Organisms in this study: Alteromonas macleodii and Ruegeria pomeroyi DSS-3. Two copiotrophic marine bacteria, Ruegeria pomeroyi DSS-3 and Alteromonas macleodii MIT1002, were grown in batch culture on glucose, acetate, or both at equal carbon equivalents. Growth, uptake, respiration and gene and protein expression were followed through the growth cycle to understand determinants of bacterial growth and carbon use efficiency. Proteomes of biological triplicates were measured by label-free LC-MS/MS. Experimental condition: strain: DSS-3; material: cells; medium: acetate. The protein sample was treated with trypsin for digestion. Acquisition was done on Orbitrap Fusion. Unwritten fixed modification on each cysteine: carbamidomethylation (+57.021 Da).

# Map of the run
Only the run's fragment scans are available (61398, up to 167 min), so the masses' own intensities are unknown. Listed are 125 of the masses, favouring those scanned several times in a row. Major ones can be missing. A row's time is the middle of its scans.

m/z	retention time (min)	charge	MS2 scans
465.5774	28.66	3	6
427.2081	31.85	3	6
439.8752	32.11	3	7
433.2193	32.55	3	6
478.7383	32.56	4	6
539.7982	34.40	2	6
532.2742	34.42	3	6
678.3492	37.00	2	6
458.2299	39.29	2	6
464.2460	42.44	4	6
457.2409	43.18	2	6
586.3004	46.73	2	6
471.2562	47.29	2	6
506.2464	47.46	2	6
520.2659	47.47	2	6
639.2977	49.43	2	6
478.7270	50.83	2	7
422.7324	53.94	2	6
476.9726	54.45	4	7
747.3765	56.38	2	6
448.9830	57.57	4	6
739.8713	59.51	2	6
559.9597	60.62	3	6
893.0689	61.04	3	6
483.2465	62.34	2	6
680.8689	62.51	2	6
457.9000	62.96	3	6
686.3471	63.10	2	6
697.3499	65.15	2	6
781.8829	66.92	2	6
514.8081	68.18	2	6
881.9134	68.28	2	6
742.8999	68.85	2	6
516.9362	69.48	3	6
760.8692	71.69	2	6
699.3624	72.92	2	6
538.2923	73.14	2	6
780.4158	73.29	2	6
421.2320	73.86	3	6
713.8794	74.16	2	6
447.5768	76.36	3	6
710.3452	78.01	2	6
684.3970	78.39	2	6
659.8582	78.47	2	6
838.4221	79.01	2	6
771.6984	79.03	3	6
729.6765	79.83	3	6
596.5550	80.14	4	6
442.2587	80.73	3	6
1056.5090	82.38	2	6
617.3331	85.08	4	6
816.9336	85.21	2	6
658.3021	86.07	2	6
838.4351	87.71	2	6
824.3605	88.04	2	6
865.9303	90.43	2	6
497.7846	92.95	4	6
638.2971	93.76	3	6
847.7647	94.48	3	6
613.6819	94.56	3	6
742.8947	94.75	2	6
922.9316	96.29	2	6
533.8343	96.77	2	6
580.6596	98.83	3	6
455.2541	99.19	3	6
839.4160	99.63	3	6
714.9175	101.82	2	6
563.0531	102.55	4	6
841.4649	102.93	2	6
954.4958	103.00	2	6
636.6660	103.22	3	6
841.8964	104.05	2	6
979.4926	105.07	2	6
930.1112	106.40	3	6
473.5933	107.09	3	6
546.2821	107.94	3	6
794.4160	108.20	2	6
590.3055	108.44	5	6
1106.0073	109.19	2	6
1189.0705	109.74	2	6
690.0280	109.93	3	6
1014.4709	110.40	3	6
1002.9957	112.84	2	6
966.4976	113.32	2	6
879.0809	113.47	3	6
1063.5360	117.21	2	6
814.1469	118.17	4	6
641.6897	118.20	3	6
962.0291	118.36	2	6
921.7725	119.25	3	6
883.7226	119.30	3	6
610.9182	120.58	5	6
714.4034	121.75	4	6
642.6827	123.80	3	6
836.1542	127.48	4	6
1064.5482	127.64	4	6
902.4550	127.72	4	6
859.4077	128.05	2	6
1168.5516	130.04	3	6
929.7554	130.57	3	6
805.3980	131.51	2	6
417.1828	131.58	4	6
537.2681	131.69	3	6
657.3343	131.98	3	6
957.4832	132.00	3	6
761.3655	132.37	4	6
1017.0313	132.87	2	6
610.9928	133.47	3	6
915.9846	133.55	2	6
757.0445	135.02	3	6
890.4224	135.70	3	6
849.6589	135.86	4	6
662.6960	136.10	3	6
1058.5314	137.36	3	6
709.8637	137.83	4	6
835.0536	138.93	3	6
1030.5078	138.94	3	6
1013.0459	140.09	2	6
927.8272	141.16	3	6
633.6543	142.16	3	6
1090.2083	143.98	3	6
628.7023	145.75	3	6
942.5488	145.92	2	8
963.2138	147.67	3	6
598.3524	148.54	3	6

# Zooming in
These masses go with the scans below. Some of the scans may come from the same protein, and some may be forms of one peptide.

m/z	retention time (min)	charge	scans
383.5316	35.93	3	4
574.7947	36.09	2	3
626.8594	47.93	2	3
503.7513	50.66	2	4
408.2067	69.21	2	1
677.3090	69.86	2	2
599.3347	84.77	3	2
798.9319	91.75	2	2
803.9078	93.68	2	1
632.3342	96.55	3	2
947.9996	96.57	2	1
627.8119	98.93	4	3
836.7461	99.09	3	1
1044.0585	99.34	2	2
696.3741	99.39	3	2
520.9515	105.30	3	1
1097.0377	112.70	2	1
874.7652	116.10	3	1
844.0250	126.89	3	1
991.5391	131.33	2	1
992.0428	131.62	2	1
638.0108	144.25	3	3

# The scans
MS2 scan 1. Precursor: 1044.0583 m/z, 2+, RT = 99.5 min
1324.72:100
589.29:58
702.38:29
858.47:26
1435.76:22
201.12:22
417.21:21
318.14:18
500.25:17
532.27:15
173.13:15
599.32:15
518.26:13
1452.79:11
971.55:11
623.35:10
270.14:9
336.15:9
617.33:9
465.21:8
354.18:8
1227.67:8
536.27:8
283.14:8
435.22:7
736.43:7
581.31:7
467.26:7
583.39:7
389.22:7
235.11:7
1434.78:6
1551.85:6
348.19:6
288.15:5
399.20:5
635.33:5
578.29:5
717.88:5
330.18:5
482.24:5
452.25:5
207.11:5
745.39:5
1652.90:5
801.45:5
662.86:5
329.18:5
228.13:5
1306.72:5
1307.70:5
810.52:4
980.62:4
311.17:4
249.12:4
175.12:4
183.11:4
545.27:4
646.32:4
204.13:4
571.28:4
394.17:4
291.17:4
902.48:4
Rank 1: TVSFTVQPGQAIGVIGPSGSGK, confident
Source protein: Type I secretion system ATPase (SPO3728, Q5LM36)
Marked peaks: {"a2": 173.13, "b2-18": 183.11, "b2": 201.12, "y2": 204.13, "int(SF-28)": 207.11, "int(VQ)": 228.13, "int(SF)": 235.11, "int(FT)": 249.12, "b3-18": 270.14, "int(QPG)": 283.14, "b3": 288.15, "y3": 291.17, "int(TVQ-18)": 311.17, "int(SFT-18)": 318.14, "int(TVQ)": 329.18, "int(SFT)": 336.15, "y4": 348.19, "int(PGQA)": 354.18, "b4-18": 417.21, "b4": 435.22, "int(PGQAI)": 467.26, "b5-18": 518.26, "y6": 532.27, "b5": 536.27, "y7-18": 571.28, "y7": 589.29, "b6-18": 617.33, "y15^2": 662.86, "y8": 702.38, "y16-18^2": 717.88, "b7-18": 745.39, "y9": 801.45, "y10": 858.47, "y11": 971.55, "y14": 1227.67, "y15-18": 1306.72, "y15-17": 1307.70, "y15": 1324.72, "y16-17": 1435.76, "y16": 1452.79, "y17": 1551.85, "b17": 1652.90}

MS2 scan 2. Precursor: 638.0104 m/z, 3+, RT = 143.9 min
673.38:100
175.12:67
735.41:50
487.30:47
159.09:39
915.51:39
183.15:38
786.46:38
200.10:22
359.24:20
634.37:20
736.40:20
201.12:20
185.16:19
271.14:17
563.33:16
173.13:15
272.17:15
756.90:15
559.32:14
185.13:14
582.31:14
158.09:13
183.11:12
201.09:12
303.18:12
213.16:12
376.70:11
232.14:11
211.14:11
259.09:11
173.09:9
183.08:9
Rank 1: LPPIDEAEAQLTAFLAGR, probable
Source protein: methylated-DNA--[protein]-cysteine S-methyltransferase (SPO3311, Q5LNA1)
Marked peaks: {"y1-17": 158.09, "y1": 175.12, "a2": 183.15, "b2": 211.14, "y2": 232.14, "y3": 303.18, "y5": 563.33, "y6": 634.37, "y7": 735.41, "b7": 736.40}
Likely co-fragmented peptide: LSIGCEPLEELWQALR (3+, m/z 638.66): b2 201.12, y3 359.24, y4 487.30, y5 673.38, y6 786.46, y7 915.51

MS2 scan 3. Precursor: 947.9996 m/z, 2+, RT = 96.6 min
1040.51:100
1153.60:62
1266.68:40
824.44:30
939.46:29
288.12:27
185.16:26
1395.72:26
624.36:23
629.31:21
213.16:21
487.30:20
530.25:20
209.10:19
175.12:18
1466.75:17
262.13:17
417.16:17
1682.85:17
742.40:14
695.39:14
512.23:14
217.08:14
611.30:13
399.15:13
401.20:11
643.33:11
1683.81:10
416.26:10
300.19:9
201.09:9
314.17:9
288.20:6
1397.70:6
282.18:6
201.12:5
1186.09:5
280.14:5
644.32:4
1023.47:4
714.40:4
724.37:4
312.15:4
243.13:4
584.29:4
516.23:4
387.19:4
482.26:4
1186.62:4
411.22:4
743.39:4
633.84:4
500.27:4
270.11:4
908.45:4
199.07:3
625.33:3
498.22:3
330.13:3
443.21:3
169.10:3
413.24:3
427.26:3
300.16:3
Rank 1: VLSEAELITDEAHAQLR, confident
Source protein: Sulfite reductase (SPO2633, Q5LQ63)
Marked peaks: {"y1": 175.12, "a2": 185.16, "int(SE-18)": 199.07, "int(EA)": 201.09, "int(LS)": 201.12, "int(AH)": 209.10, "b2": 213.16, "int(SE)": 217.08, "int(EL)": 243.13, "int(SEA-18)": 270.11, "int(AHA)": 280.14, "b3-18": 282.18, "int(SEA)": 288.12, "y2": 288.20, "b3": 300.19, "int(AEL)": 314.17, "int(EAE)": 330.13, "int(LSEA)": 401.20, "b4-18": 411.22, "y3": 416.26, "int(SEAE)": 417.16, "int(AELI)": 427.26, "int(EAEL)": 443.21, "b5-18": 482.26, "y4": 487.30, "b5": 500.27, "b6-18": 611.30, "y5": 624.36, "y11-17^2": 625.33, "b6": 629.31, "y11^2": 633.84, "y6": 695.39, "a7": 714.40, "b7": 742.40, "y7": 824.44, "y8": 939.46, "y9": 1040.51, "y10": 1153.60, "y11": 1266.68, "y12": 1395.72, "y13": 1466.75}

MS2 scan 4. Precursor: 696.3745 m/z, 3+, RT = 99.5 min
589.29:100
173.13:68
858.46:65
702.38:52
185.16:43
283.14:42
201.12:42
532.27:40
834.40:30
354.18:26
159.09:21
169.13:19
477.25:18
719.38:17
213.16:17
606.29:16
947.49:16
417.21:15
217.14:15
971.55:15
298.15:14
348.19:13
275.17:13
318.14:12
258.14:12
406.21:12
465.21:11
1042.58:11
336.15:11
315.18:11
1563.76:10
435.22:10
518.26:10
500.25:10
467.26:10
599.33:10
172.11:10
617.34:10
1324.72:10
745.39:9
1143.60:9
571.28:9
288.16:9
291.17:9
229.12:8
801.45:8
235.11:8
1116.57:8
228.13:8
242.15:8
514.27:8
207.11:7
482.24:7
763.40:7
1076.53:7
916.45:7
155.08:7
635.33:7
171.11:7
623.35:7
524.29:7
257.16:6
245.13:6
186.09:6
Same neutral mass as scan 1, in a different charge state and at about the same time. The peaks in common include scan 1's y4, y6, y7, y8, y9, y10, y11 and y15.
Rank 1: TVSFTVQPGQAIGVIGPSGSGK, confident
Source protein: Type I secretion system ATPase (SPO3728, Q5LM36)
Marked peaks: {"int(PG)": 155.08, "int(IG)": 171.11, "a2": 173.13, "int(GQ)": 186.09, "b2": 201.12, "int(SF-28)": 207.11, "int(VQ)": 228.13, "int(SF)": 235.11, "int(AIG)": 242.15, "int(QPG)": 283.14, "b3": 288.16, "y3": 291.17, "int(SFT-18)": 318.14, "int(SFT)": 336.15, "y4": 348.19, "int(PGQA)": 354.18, "b4-18": 417.21, "b4": 435.22, "int(PGQAI)": 467.26, "y6-18": 514.27, "b5-18": 518.26, "y6": 532.27, "y7-18": 571.28, "y7": 589.29, "b6": 635.33, "y8": 702.38, "b7-18": 745.39, "b7": 763.40, "y9": 801.45, "y10": 858.46, "y11": 971.55, "y12": 1042.58, "b11": 1116.57, "y15": 1324.72}
Likely co-fragmented peptide: LVWKPSTTTELDLEAMQK (3+, m/z 697.37): b2 213.16, y2 275.17, y3 406.21, y4 477.25, y5 606.29, y6 719.38, y7 834.40, y8 947.49, y9 1076.53, b10 1143.60, y14 1563.76

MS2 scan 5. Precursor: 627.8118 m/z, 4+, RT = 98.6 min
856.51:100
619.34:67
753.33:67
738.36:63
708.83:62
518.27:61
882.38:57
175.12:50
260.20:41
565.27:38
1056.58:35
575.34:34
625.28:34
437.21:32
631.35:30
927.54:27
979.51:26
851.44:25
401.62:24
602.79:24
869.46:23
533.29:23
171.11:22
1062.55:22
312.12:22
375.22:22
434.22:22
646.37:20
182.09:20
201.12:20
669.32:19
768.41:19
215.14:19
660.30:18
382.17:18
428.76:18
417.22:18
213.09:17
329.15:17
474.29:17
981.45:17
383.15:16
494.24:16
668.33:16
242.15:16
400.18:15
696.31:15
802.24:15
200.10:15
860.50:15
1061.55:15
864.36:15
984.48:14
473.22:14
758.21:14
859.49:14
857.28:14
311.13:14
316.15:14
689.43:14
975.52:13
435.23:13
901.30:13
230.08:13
Rank 1: AAVHDMILQLPDGYDTHITAGGGR, confident
Source protein: Type I secretion system ATPase (SPO3728, Q5LM36)
Marked peaks: {"y1": 175.12, "b3": 242.15, "y5": 417.22, "y9^2": 435.23, "b5": 494.24, "y6": 518.27, "y11-18^2": 565.27, "y12^2": 602.79, "b6": 625.28, "y7": 631.35, "y13^2": 660.30, "y14^2": 708.83, "b7": 738.36, "y8": 768.41, "b8": 851.44, "y9": 869.46, "b9": 979.51, "y10": 984.48}
Likely co-fragmented peptide: QAEAPLLVAMGR (2+, m/z 628.35): b2 200.10, b3 329.15, b4 400.18, y4 434.22, y5 533.29, y6 646.37, y8 856.51, y9 927.54, y10 1056.58

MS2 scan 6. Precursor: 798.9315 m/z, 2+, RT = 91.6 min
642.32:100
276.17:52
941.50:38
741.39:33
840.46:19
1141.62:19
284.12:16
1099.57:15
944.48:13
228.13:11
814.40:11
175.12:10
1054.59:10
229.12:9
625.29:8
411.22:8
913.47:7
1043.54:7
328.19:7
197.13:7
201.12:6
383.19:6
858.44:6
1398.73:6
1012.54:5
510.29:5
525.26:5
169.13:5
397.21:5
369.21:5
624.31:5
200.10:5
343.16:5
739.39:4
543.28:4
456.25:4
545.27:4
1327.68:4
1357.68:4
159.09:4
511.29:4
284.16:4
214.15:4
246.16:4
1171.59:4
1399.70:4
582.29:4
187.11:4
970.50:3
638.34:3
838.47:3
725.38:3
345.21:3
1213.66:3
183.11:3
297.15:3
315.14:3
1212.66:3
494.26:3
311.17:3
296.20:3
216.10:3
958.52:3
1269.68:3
Rank 1: LDVQSLTVVPPGDTR, confident
Source protein: Type I secretion system ATPase (SPO3728, Q5LM36)
Marked peaks: {"int(VP-28)": 169.13, "y1": 175.12, "int(VP)": 197.13, "a2": 201.12, "int(QS)": 216.10, "int(VQ)": 228.13, "b2": 229.12, "y2": 276.17, "int(VVP)": 296.20, "b3": 328.19, "int(DVQ)": 343.16, "b4": 456.25, "b5-18": 525.26, "b5": 543.28, "y5": 545.27, "y6-18": 624.31, "y6-17": 625.29, "b6-18": 638.34, "y6": 642.32, "b7-18": 739.39, "y7": 741.39, "b8-18": 838.47, "y8": 840.46, "y9": 941.50, "y10": 1054.59, "y11": 1141.62, "y12": 1269.68}

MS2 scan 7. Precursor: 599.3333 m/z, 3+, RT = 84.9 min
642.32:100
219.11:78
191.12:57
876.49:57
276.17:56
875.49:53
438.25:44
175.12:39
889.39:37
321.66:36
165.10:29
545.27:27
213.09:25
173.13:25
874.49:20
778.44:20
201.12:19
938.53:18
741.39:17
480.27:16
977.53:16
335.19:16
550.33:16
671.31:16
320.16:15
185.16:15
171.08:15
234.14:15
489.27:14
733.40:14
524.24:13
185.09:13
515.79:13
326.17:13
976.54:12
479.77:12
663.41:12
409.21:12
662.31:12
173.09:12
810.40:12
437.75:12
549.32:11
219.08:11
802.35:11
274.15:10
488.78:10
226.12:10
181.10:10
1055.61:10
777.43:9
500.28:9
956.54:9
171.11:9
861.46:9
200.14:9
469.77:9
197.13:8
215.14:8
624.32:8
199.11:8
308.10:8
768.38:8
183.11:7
Relative to scan 6, this peptide measures about 199.13 Da heavier. The peaks in common include that scan's y1, y2, y5, y6 and y7.
Rank 1: AKLDVQSLTVVPPGDTR, probable
Source protein: Type I secretion system ATPase (SPO3728, Q5LM36)
Marked peaks: {"y1": 175.12, "b2-17": 183.11, "b2": 200.14, "y2": 276.17, "y6^2": 321.66, "b9-18^2": 469.77, "y5": 545.27, "y6": 642.32, "y7": 741.39, "b9-18": 938.53, "b9": 956.54, "b10": 1055.61}

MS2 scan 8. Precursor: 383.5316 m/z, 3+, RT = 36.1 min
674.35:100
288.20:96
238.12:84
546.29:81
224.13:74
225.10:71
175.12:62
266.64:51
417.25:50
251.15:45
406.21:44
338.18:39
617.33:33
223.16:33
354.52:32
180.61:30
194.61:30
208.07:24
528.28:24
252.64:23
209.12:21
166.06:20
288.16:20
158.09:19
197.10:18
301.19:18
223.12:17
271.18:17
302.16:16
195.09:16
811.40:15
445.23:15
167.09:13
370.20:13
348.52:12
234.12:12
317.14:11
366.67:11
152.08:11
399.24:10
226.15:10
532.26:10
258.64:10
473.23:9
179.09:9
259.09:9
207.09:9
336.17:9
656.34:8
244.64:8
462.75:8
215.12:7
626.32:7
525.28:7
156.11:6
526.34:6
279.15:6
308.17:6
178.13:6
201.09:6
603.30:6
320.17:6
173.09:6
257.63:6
Rank 1: SHLHGAEELR, confident
Source protein: Type I secretion system ATPase (SPO3728, Q5LM36)
Marked peaks: {"y1-17": 158.09, "int(HG-28)": 167.09, "int(AE-28)": 173.09, "y1": 175.12, "int(HG)": 195.09, "a2": 197.10, "int(AE)": 201.09, "b2-18": 207.09, "int(HL-28)": 223.16, "b2": 225.10, "b4^2": 238.12, "int(HL)": 251.15, "b5-18^2": 257.63, "int(EE)": 259.09, "b5^2": 266.64, "y2-17": 271.18, "y2": 288.20, "b6^2": 302.16, "int(LHG)": 308.17, "b3-18": 320.17, "b3": 338.18, "y9^3": 354.52, "b7^2": 366.67, "y3-18": 399.24, "y7^2": 406.21, "y3": 417.25, "int(HLHG)": 445.23, "y8^2": 462.75, "y4-18": 528.28, "b5": 532.26, "y4": 546.29, "b6": 603.30, "y5": 617.33, "y6-18": 656.34, "y6": 674.35, "y7": 811.40}

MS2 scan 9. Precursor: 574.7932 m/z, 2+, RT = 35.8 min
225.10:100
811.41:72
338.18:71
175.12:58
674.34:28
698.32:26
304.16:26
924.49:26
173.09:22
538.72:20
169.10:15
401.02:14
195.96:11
Same neutral mass as scan 8, in a different charge state and at about the same time. Shared peaks include scan 8's b2, b3, y1, y6 and y7.
Rank 1: SHLHGAEELR, probable
Source protein: Type I secretion system ATPase (SPO3728, Q5LM36)
Marked peaks: {"y1": 175.12, "b2": 225.10, "b3": 338.18, "y6": 674.34, "y7": 811.41, "y8": 924.49}

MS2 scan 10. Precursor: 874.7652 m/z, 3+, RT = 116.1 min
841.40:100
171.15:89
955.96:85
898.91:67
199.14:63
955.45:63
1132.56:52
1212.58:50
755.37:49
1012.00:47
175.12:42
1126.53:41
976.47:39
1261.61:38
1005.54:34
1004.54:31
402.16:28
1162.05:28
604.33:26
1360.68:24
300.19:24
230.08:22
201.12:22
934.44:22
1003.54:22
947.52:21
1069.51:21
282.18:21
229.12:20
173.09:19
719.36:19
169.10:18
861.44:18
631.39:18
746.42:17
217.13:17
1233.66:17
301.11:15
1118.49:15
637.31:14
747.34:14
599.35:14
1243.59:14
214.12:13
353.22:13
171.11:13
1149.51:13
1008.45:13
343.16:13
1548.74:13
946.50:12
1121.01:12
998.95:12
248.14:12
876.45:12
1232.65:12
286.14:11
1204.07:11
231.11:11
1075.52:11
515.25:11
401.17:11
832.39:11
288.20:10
Rank 1: VVTANDLLDGDVIYQTADDRWSR, confident
Source protein: Sulfite reductase (SPO2633, Q5LQ63)
Marked peaks: {"a2": 171.15, "int(TA)": 173.09, "y1": 175.12, "b2": 199.14, "int(VT)": 201.12, "int(DL)": 229.12, "int(ND)": 230.08, "b3-18": 282.18, "int(LDG)": 286.14, "b3": 300.19, "int(AND)": 301.11, "int(NDL)": 343.16, "b4-18": 353.22, "int(LDGD)": 401.17, "int(TAND)": 402.16, "y4": 604.33, "y5": 719.36, "y12^2": 755.37, "y14^2": 841.40, "y15^2": 898.91, "y16^2": 955.45, "y16^2 M+1": 955.96, "y17^2": 1012.00, "y18^2": 1069.51, "y19^2": 1126.53, "y20^2": 1162.05, "y21-17^2": 1204.07, "y21^2": 1212.58}

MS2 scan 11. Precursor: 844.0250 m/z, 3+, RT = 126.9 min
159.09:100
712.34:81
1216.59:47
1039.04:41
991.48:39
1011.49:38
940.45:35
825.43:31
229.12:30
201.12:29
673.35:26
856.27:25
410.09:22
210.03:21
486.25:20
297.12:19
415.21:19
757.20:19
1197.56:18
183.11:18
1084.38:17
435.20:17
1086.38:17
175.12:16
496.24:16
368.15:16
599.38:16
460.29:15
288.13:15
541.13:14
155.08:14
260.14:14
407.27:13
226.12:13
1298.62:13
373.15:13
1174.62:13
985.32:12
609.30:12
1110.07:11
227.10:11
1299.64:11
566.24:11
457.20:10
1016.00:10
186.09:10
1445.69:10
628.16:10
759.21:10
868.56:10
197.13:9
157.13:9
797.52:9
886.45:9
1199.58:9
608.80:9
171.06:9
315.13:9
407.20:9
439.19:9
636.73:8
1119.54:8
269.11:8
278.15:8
Rank 1: no confident match

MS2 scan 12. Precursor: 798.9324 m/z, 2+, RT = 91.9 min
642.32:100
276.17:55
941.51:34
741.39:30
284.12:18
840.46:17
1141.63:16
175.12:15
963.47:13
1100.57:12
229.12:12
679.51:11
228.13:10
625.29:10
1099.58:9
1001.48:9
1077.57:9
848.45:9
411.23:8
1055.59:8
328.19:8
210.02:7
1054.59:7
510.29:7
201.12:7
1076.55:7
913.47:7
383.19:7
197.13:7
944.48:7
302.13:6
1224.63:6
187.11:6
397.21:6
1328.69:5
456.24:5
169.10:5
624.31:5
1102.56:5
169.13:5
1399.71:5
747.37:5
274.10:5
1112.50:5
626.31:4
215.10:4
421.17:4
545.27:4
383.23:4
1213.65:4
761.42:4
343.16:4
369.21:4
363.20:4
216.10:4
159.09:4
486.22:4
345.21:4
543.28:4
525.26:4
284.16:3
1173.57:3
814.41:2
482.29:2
Same precursor as scan 6 and at about the same time. Shared peaks include that scan's y2, y5, y6, y7, y8, y9, y10 and y11.
Rank 1: LDVQSLTVVPPGDTR, confident
Source protein: Type I secretion system ATPase (SPO3728, Q5LM36)
Marked peaks: {"int(VP-28)": 169.13, "y1": 175.12, "int(VP)": 197.13, "a2": 201.12, "int(DV)": 215.10, "int(QS)": 216.10, "int(VQ)": 228.13, "b2": 229.12, "int(GDT)": 274.10, "y2": 276.17, "b3": 328.19, "int(DVQ)": 343.16, "b4": 456.24, "b5-18": 525.26, "b5": 543.28, "y5": 545.27, "y6-18": 624.31, "y6-17": 625.29, "y6": 642.32, "y7": 741.39, "y8": 840.46, "y9": 941.51, "y10": 1054.59, "y10 M+1": 1055.59, "y11": 1141.63}
Likely co-fragmented peptide: VSDAFLDSGEIVSTR (2+, m/z 798.40): b2 187.11, b3 302.13, y3 363.20, y7 761.42, y8 848.45, y9 963.47, y10 1076.55

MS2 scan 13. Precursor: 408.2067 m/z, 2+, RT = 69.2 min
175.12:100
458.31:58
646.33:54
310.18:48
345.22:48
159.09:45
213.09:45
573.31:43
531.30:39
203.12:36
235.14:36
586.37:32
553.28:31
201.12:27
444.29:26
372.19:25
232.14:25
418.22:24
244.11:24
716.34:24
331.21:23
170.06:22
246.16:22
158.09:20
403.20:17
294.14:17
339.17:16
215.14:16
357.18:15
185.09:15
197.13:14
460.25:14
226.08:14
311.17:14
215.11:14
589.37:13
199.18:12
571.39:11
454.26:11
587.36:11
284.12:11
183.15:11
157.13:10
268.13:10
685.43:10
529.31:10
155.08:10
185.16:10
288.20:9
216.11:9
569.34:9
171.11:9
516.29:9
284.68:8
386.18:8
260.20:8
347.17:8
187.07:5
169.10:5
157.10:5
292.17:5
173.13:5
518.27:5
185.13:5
Rank 1: unknown

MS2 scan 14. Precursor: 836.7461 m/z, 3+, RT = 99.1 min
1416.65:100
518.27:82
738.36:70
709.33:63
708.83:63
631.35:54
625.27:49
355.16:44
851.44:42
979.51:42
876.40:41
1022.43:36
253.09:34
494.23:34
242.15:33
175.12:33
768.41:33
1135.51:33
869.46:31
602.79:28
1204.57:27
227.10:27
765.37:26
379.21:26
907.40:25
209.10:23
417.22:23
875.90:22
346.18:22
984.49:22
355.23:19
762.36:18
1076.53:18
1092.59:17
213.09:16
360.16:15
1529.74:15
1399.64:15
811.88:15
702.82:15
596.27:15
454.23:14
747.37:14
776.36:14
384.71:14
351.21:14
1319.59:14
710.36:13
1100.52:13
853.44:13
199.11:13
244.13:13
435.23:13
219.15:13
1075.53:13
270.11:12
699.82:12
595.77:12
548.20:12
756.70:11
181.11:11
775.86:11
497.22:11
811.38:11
The same neutral mass as scan 5, at another charge and at about the same time. The peaks in common include that scan's y6, y7, y8, y9, y9^2, y10, y12^2 and y14^2.
Rank 1: AAVHDMILQLPDGYDTHITAGGGR, confident
Source protein: Type I secretion system ATPase (SPO3728, Q5LM36)
Marked peaks: {"y1": 175.12, "int(PD)": 213.09, "b3": 242.15, "int(HD)": 253.09, "int(PDG)": 270.11, "y4": 346.18, "a4": 351.21, "int(ILQ)": 355.23, "int(DMI)": 360.16, "b4": 379.21, "y8^2": 384.71, "y5": 417.22, "y9^2": 435.23, "int(QLPD)": 454.23, "b5": 494.23, "int(HDMI)": 497.22, "y6": 518.27, "int(PDGYD)": 548.20, "y12^2": 602.79, "b6": 625.27, "y7": 631.35, "y14-18^2": 699.82, "y14^2": 708.83, "y14^2 M+1": 709.33, "a7": 710.36, "b7": 738.36, "y15^2": 765.37, "y8": 768.41, "b15-18^2": 811.38, "b15-17^2": 811.88, "b8": 851.44, "y9": 869.46, "b9": 979.51, "y10": 984.49, "b10": 1092.59, "y12": 1204.57, "y13": 1319.59, "y14": 1416.65, "y15": 1529.74}
Likely co-fragmented peptide: HADGSWSVHGVGVGGFAEPEQVIDCGNSGTGVR (4+, m/z 835.39): b2 209.10, y8 747.37, y9 907.40, y10 1022.43, y11 1135.51

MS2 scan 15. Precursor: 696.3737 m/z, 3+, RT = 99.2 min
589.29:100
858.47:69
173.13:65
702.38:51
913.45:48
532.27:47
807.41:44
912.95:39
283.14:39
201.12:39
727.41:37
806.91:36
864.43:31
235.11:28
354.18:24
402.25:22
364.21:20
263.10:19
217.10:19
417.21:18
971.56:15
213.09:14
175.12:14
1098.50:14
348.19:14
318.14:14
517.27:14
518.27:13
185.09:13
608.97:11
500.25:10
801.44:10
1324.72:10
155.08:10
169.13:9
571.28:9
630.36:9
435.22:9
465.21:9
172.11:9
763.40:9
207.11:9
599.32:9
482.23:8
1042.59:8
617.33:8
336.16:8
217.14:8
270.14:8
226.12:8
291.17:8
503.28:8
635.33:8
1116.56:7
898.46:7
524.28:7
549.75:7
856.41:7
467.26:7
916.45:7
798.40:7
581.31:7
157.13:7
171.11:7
Same precursor as scan 4 and at about the same time. Recurring here: that scan's y4, y6, y7, y8, y9, y10, y12 and y15.
Rank 1: TVSFTVQPGQAIGVIGPSGSGK, confident
Source protein: Type I secretion system ATPase (SPO3728, Q5LM36)
Marked peaks: {"int(PG)": 155.08, "int(IG)": 171.11, "a2": 173.13, "int(PS)": 185.09, "b2": 201.12, "int(SF-28)": 207.11, "int(SF-18)": 217.10, "int(QP)": 226.12, "int(SF)": 235.11, "b3-18": 270.14, "int(QPG)": 283.14, "y3": 291.17, "int(SFT-18)": 318.14, "int(SFT)": 336.16, "y4": 348.19, "int(PGQA)": 354.18, "b4-18": 417.21, "b4": 435.22, "int(PGQAI)": 467.26, "int(PGQAIG)": 524.28, "y6": 532.27, "y7-18": 571.28, "y7": 589.29, "b6-18": 617.33, "y8": 702.38, "b7": 763.40, "y9": 801.44, "y10": 858.47, "y12": 1042.59, "b11": 1116.56, "y15": 1324.72}
Likely co-fragmented peptide: FDPDGFRPQEGNPLDNLR (3+, m/z 696.34): y1 175.12, b2 263.10, y3 402.25, y4 517.27, y5 630.36, y6 727.41

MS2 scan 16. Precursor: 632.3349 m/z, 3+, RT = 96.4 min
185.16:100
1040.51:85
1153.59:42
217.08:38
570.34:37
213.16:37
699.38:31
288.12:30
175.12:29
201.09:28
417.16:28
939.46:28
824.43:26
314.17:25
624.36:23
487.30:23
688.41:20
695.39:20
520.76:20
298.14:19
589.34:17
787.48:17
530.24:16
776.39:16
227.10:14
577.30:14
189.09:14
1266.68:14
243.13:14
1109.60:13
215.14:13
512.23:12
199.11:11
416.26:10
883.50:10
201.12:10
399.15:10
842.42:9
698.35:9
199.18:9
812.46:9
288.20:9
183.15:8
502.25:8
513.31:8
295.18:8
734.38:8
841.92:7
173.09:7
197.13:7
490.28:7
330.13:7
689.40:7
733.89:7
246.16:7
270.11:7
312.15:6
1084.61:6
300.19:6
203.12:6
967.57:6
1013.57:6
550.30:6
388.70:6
The same neutral mass as scan 3, in a different charge state and at about the same time. Recurring here: that scan's y4, y5, y6, y7, y8, y9, y10 and y11.
Rank 1: VLSEAELITDEAHAQLR, confident
Source protein: Sulfite reductase (SPO2633, Q5LQ63)
Marked peaks: {"int(EA-28)": 173.09, "y1": 175.12, "a2": 185.16, "int(SE-28)": 189.09, "int(EA)": 201.09, "int(LS)": 201.12, "b2": 213.16, "int(IT)": 215.14, "int(SE)": 217.08, "int(EL)": 243.13, "int(SEA-18)": 270.11, "int(SEA)": 288.12, "y2": 288.20, "b3": 300.19, "int(AEL)": 314.17, "int(EAE)": 330.13, "y3": 416.26, "int(SEAE)": 417.16, "y4": 487.30, "y9^2": 520.76, "y10^2": 577.30, "y5": 624.36, "y6": 695.39, "y13^2": 733.89, "y13^2 M+1": 734.38, "y7": 824.43, "y15^2": 841.92, "y15^2 M+1": 842.42, "y8": 939.46, "y9": 1040.51, "y10": 1153.59, "y11": 1266.68}
Likely co-fragmented peptide: VPAAIHVVPEALEGGPIAR (3+, m/z 632.69): b2 197.13, y2 246.16, y5 513.31, y6 570.34, b6 589.34, b7 688.41, y7 699.38, b8 787.48, y8 812.46, y9 883.50, b10 1013.57, b11 1084.61, y11 1109.60

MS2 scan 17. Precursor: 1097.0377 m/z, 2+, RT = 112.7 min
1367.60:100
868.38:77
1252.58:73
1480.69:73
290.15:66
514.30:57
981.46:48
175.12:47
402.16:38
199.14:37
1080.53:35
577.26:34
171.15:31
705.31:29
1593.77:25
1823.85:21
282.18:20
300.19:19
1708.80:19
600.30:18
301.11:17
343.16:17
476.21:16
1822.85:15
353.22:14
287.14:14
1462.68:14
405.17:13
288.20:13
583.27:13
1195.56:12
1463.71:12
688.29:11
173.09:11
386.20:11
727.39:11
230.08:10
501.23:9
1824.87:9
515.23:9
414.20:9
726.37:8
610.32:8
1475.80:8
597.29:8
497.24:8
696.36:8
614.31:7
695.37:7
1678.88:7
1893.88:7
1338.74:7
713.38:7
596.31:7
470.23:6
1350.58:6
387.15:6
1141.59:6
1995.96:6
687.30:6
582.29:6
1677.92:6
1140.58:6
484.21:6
Relative to scan 10, this peptide measures about 429.21 Da lighter. The peaks in common include that scan's b2, b3 and y1. Shifted by that mass: that scan's y5 to 290.15 (y2 here).
Rank 1: VVTANDLLDGDVIYQTADDR, confident
Source protein: Sulfite reductase (SPO2633, Q5LQ63)
Marked peaks: {"a2": 171.15, "int(TA)": 173.09, "y1": 175.12, "b2": 199.14, "int(ND)": 230.08, "b3-18": 282.18, "int(TAN)": 287.14, "y2": 290.15, "b3": 300.19, "int(AND)": 301.11, "int(NDL)": 343.16, "b4-18": 353.22, "int(VTAN)": 386.20, "int(DGDV)": 387.15, "int(TAND)": 402.16, "y3": 405.17, "int(ANDL)": 414.20, "y4": 476.21, "y5": 577.26, "b6-18": 582.29, "b6-17": 583.27, "b6": 600.30, "y6-18": 687.30, "y6-17": 688.29, "b7-18": 695.37, "b7-17": 696.36, "y6": 705.31, "b7": 713.38, "y7": 868.38, "y8": 981.46, "y9": 1080.53, "y10": 1195.56, "y11": 1252.58, "y12-17": 1350.58, "y12": 1367.60, "y13-18": 1462.68, "y13": 1480.69, "y14": 1593.77, "y15": 1708.80, "y16": 1822.85, "y16 M+1": 1823.85, "y17": 1893.88}

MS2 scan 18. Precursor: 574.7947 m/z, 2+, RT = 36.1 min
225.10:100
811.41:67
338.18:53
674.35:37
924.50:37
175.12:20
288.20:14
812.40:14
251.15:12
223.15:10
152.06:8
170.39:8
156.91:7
Same neutral mass as scan 8, in a different charge state and at about the same time. Shared peaks include that scan's b2, b3, y1, y2, y6 and y7.
Rank 1: SHLHGAEELR, confident
Source protein: Type I secretion system ATPase (SPO3728, Q5LM36)
Marked peaks: {"y1": 175.12, "int(HL-28)": 223.15, "b2": 225.10, "int(HL)": 251.15, "y2": 288.20, "b3": 338.18, "y6": 674.35, "y7": 811.41, "y8": 924.50}

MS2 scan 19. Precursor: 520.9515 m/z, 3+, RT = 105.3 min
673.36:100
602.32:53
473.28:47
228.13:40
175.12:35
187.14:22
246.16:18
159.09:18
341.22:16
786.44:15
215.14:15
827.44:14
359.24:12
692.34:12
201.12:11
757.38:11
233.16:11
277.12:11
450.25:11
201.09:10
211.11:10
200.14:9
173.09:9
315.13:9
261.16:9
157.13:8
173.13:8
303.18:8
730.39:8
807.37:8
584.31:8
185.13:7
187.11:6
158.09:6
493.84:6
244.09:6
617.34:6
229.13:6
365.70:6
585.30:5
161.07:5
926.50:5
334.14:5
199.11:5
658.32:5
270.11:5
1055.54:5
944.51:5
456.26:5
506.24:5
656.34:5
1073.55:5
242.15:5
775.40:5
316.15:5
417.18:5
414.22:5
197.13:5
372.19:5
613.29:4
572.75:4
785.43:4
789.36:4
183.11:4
Rank 1: VQLFEGTIAENIAR, confident
Source protein: Type I secretion system ATPase (SPO3728, Q5LM36)
Marked peaks: {"int(IA-28)": 157.13, "y1-17": 158.09, "int(AE-28)": 173.09, "y1": 175.12, "int(IA)": 185.13, "a2": 200.14, "int(AE)": 201.09, "b2-17": 211.11, "b2": 228.13, "int(LF-28)": 233.16, "int(QL)": 242.15, "int(EN)": 244.09, "y2": 246.16, "int(LF)": 261.16, "int(FE)": 277.12, "int(AEN)": 315.13, "int(FEG)": 334.14, "b3": 341.22, "y3": 359.24, "y4-17": 456.26, "y4": 473.28, "y5-18": 584.31, "y5": 602.32, "b6-18": 656.34, "y6": 673.36, "b7-18": 757.38, "b7": 775.40, "y7": 786.44, "y9-18": 926.50, "y9": 944.51, "y10-18": 1055.54, "y10": 1073.55}
Likely co-fragmented peptide: TLVSVAWDGGQFGAR (3+, m/z 521.93): b2 215.14, y3 303.18, y4 450.25, y7 692.34, y8 807.37

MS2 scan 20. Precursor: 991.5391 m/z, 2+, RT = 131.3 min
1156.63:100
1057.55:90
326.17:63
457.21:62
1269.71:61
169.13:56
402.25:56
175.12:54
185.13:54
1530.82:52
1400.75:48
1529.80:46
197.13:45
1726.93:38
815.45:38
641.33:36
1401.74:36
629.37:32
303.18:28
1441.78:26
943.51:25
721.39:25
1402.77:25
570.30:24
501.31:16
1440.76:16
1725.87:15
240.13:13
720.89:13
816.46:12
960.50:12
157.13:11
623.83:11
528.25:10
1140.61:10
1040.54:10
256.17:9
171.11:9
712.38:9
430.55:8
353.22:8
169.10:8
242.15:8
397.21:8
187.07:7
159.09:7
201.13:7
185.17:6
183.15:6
Rank 1: ALAPVEMIVNQWQVVQR at M+1, confident
Source protein: Type I secretion system ATPase (SPO3728, Q5LM36)
Marked peaks: {"a2": 157.13, "Imm-W": 159.09, "int(AP)": 169.10, "int(PV-28)": 169.13, "y1": 175.12, "b2": 185.13, "int(PV)": 197.13, "b3": 256.17, "y2": 303.18, "int(PVE)": 326.17, "b4": 353.22, "int(APVE)": 397.21, "y3": 402.25, "int(PVEM)": 457.21, "y4": 501.31, "y9-17^2": 570.30, "y5": 629.37, "b7": 712.38, "y6": 815.45, "y7": 943.51, "y8-17": 1040.54, "y8": 1057.55, "y9": 1156.63, "y10": 1269.71, "y11": 1400.75, "y12": 1529.80}

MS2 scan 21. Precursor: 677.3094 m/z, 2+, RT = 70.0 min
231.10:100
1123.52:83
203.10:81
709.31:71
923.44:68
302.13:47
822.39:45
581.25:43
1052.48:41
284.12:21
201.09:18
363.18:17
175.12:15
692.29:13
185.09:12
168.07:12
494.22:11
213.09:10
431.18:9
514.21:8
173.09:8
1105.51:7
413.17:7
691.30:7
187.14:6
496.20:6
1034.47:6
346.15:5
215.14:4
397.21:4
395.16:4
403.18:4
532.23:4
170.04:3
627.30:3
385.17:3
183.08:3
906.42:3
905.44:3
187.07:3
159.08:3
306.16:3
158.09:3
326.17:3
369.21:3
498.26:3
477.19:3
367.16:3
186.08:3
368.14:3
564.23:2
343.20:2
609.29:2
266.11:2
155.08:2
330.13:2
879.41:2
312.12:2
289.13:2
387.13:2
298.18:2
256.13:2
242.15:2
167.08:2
Rank 1: TEAETIQSMGMR, confident
Source protein: Type I secretion system ATPase (SPO3728, Q5LM36)
Marked peaks: {"y1-17": 158.09, "int(EA-28)": 173.09, "y1": 175.12, "int(EA-18)": 183.08, "int(TI-28)": 187.14, "int(EA)": 201.09, "a2": 203.10, "b2-18": 213.09, "int(TI)": 215.14, "b2": 231.10, "int(IQ)": 242.15, "b3-18": 284.12, "y2-17": 289.13, "b3": 302.13, "y2": 306.16, "int(TIQ)": 343.20, "y3-17": 346.15, "y3": 363.18, "a4": 403.18, "b4-18": 413.17, "b4": 431.18, "y4-17": 477.19, "y4": 494.22, "b5-18": 514.21, "b5": 532.23, "y5-17": 564.23, "y5": 581.25, "b6-18": 627.30, "y6-18": 691.30, "y6-17": 692.29, "y6": 709.31, "y7": 822.39, "y8-18": 905.44, "y8-17": 906.42, "y8": 923.44, "y9-18": 1034.47, "y9": 1052.48, "y10-18": 1105.51, "y10": 1123.52}

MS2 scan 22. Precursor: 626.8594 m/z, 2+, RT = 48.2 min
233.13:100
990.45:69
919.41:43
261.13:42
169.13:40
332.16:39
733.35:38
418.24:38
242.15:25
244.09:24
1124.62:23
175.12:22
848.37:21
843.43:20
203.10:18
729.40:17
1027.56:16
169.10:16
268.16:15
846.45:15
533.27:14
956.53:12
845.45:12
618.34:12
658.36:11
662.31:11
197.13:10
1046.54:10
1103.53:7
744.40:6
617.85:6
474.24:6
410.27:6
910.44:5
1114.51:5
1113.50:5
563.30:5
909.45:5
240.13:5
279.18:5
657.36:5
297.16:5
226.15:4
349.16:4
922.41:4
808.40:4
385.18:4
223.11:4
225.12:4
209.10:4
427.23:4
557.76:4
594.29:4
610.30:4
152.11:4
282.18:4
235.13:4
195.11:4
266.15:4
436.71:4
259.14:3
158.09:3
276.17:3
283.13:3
Rank 1: KPALNAAIANNR, confident
Source protein: Type I secretion system ATPase (SPO3728, Q5LM36)
Marked peaks: {"y1-17": 158.09, "y1": 175.12, "b2": 226.15, "b3-18": 279.18, "b4": 410.27, "y4": 474.24, "prec-18^2": 617.85, "prec-17^2": 618.34, "y6": 658.36, "y7": 729.40, "y8": 843.43, "y9": 956.53, "y10": 1027.56, "y11": 1124.62}
Likely co-fragmented peptide: M(ox)IAADAEDAATR (2+, m/z 625.78): b2 261.13, y2 276.17, b3 332.16, y4 418.24, y5 533.27, y6 662.31, y7 733.35, y8 848.37, y9 919.41, y10 990.45, y11 1103.53

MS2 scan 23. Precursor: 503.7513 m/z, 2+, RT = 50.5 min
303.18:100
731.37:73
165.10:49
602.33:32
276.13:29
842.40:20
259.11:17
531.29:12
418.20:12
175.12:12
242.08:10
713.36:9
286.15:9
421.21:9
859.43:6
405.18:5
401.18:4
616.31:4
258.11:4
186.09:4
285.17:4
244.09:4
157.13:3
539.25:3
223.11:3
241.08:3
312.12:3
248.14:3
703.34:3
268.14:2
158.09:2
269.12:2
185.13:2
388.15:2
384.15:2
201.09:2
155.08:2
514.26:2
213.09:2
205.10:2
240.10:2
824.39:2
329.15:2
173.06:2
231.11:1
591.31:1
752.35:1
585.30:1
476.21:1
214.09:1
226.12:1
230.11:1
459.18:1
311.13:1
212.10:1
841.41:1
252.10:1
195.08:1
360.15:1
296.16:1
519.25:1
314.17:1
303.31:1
Rank 1: FQEALDQR, confident
Source protein: Type I secretion system ATPase (SPO3728, Q5LM36)
Marked peaks: {"int(AL-28)": 157.13, "y1-17": 158.09, "y1": 175.12, "int(AL)": 185.13, "int(EA)": 201.09, "int(QE-28)": 230.11, "int(QE-18)": 240.10, "int(DQ)": 244.09, "a2": 248.14, "int(QE)": 258.11, "b2-17": 259.11, "b2": 276.13, "y2-18": 285.17, "y2-17": 286.15, "int(EAL-18)": 296.16, "y2": 303.18, "int(QEA-18)": 311.13, "int(EAL)": 314.17, "int(QEA)": 329.15, "b3-17": 388.15, "y3-17": 401.18, "b3": 405.18, "y3": 418.20, "y7-18^2": 421.21, "b4-17": 459.18, "b4": 476.21, "y4-17": 514.26, "y4": 531.29, "y5-17": 585.30, "y5": 602.33, "y6-18": 713.36, "y6": 731.37, "y7-18": 841.41, "y7-17": 842.40, "y7": 859.43}

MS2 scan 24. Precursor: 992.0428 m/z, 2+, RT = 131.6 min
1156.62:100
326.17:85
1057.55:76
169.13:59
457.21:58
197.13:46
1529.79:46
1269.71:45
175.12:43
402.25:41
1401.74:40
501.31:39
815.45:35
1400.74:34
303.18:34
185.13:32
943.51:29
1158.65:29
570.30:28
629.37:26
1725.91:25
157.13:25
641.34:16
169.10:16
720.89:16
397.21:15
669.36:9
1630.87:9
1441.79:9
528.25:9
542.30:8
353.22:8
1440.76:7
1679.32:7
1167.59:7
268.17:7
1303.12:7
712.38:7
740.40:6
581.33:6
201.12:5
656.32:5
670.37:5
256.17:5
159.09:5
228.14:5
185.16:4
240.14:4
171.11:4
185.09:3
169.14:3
Rank 1: ALAPVEMIVNQWQVVQR at M+2, confident
Source protein: Type I secretion system ATPase (SPO3728, Q5LM36)
Marked peaks: {"a2": 157.13, "Imm-W": 159.09, "int(AP)": 169.10, "int(PV-28)": 169.13, "y1": 175.12, "b2": 185.13, "int(PV)": 197.13, "int(QV)": 228.14, "b3": 256.17, "int(APV)": 268.17, "y2": 303.18, "int(PVE)": 326.17, "b4": 353.22, "int(APVE)": 397.21, "y3": 402.25, "int(PVEM)": 457.21, "y4": 501.31, "int(VNQW)": 528.25, "y9-17^2": 570.30, "b6": 581.33, "y5": 629.37, "b7": 712.38, "y6": 815.45, "y7": 943.51, "y8": 1057.55, "y9": 1156.62, "y10": 1269.71, "y11": 1400.74, "y11 M+1": 1401.74, "y12": 1529.79, "y14": 1725.91}

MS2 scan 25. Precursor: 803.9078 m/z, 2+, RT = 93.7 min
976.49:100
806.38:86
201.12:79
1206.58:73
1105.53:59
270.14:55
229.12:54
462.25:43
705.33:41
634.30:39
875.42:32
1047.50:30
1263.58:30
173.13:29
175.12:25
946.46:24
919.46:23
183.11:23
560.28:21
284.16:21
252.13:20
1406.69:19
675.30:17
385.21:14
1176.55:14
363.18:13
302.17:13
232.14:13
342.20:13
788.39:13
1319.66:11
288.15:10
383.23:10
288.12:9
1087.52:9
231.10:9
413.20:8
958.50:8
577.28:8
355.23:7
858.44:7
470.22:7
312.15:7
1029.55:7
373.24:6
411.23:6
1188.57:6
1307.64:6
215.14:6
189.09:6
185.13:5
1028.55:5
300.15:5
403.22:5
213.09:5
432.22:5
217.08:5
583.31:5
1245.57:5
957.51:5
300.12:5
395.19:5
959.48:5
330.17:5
Rank 1: VTSLTEGLTAGDVMGR, confident
Source protein: Type I secretion system ATPase (SPO3728, Q5LM36)
Marked peaks: {"a2": 173.13, "y1": 175.12, "b2-18": 183.11, "int(TS)": 189.09, "b2": 201.12, "int(TE-18)": 213.09, "int(LT)": 215.14, "int(TE)": 231.10, "y2": 232.14, "b3-18": 270.14, "int(TSL-18)": 284.16, "int(TEG)": 288.12, "b3": 288.15, "int(EGL)": 300.15, "int(TSL)": 302.17, "y3": 363.18, "b4-18": 383.23, "int(TSLT)": 403.22, "y4": 462.25, "y5": 577.28, "y6": 634.30, "y7": 705.33, "y8": 806.38, "y9": 919.46, "y10": 976.49, "y11-18": 1087.52, "y11": 1105.53, "y12-18": 1188.57, "y12": 1206.58, "y13": 1319.66, "y14": 1406.69}
Likely co-fragmented peptide: DLLSETASLDQQER (2+, m/z 802.89): b2 229.12, b3 342.20, y3 432.22, y4 560.28, y5 675.30, y6 788.39, y7 875.42, y8 946.46, y9 1047.50, y10 1176.55, y11 1263.58

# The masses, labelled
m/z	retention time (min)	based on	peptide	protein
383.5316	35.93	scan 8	SHLHGAEELR	Type I secretion system ATPase (Q5LM36)
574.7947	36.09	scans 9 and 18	SHLHGAEELR	Type I secretion system ATPase (Q5LM36)
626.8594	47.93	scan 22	KPALNAAIANNR	Type I secretion system ATPase (Q5LM36)
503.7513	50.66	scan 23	FQEALDQR	Type I secretion system ATPase (Q5LM36)
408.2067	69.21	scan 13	unlabelled	-
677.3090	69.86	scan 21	TEAETIQSMGMR	Type I secretion system ATPase (Q5LM36)
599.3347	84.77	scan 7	AKLDVQSLTVVPPGDTR	Type I secretion system ATPase (Q5LM36)
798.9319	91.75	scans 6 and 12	LDVQSLTVVPPGDTR	Type I secretion system ATPase (Q5LM36)
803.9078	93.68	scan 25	VTSLTEGLTAGDVMGR	Type I secretion system ATPase (Q5LM36)
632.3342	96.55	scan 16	VLSEAELITDEAHAQLR	Sulfite reductase (Q5LQ63)
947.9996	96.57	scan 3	VLSEAELITDEAHAQLR	Sulfite reductase (Q5LQ63)
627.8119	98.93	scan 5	AAVHDMILQLPDGYDTHITAGGGR	Type I secretion system ATPase (Q5LM36)
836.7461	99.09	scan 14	AAVHDMILQLPDGYDTHITAGGGR	Type I secretion system ATPase (Q5LM36)
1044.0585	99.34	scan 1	TVSFTVQPGQAIGVIGPSGSGK	Type I secretion system ATPase (Q5LM36)
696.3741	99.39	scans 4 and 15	TVSFTVQPGQAIGVIGPSGSGK	Type I secretion system ATPase (Q5LM36)
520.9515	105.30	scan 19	VQLFEGTIAENIAR	Type I secretion system ATPase (Q5LM36)
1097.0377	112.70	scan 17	VVTANDLLDGDVIYQTADDR	Sulfite reductase (Q5LQ63)
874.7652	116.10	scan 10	VVTANDLLDGDVIYQTADDRWSR	Sulfite reductase (Q5LQ63)
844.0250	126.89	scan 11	unlabelled	-
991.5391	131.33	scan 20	ALAPVEMIVNQWQVVQR at M+1	Type I secretion system ATPase (Q5LM36)
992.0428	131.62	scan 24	ALAPVEMIVNQWQVVQR at M+2	Type I secretion system ATPase (Q5LM36)
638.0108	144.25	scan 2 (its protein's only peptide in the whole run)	LPPIDEAEAQLTAFLAGR	methylated-DNA--[protein]-cysteine S-methyltransferase (Q5LNA1) (rests on one peptide)

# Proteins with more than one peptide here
- Scans 1, 4, 5, 6, 7, 8, 9, 12, 14, 15, 18, 19, 20, 21, 22, 23, 24 and 25: 11 peptides of Type I secretion system ATPase (SPO3728, Q5LM36). These scans cover residues 5-14, 93-100, 183-194, 204-215, 227-242, 286-302, 331-347, 352-373, 417-430 and 447-470 of its 577 residues.
- Scans 3, 10, 16 and 17: 3 peptides of Sulfite reductase (SPO2633, Q5LQ63). These scans cover residues 9-48 of its 104 residues.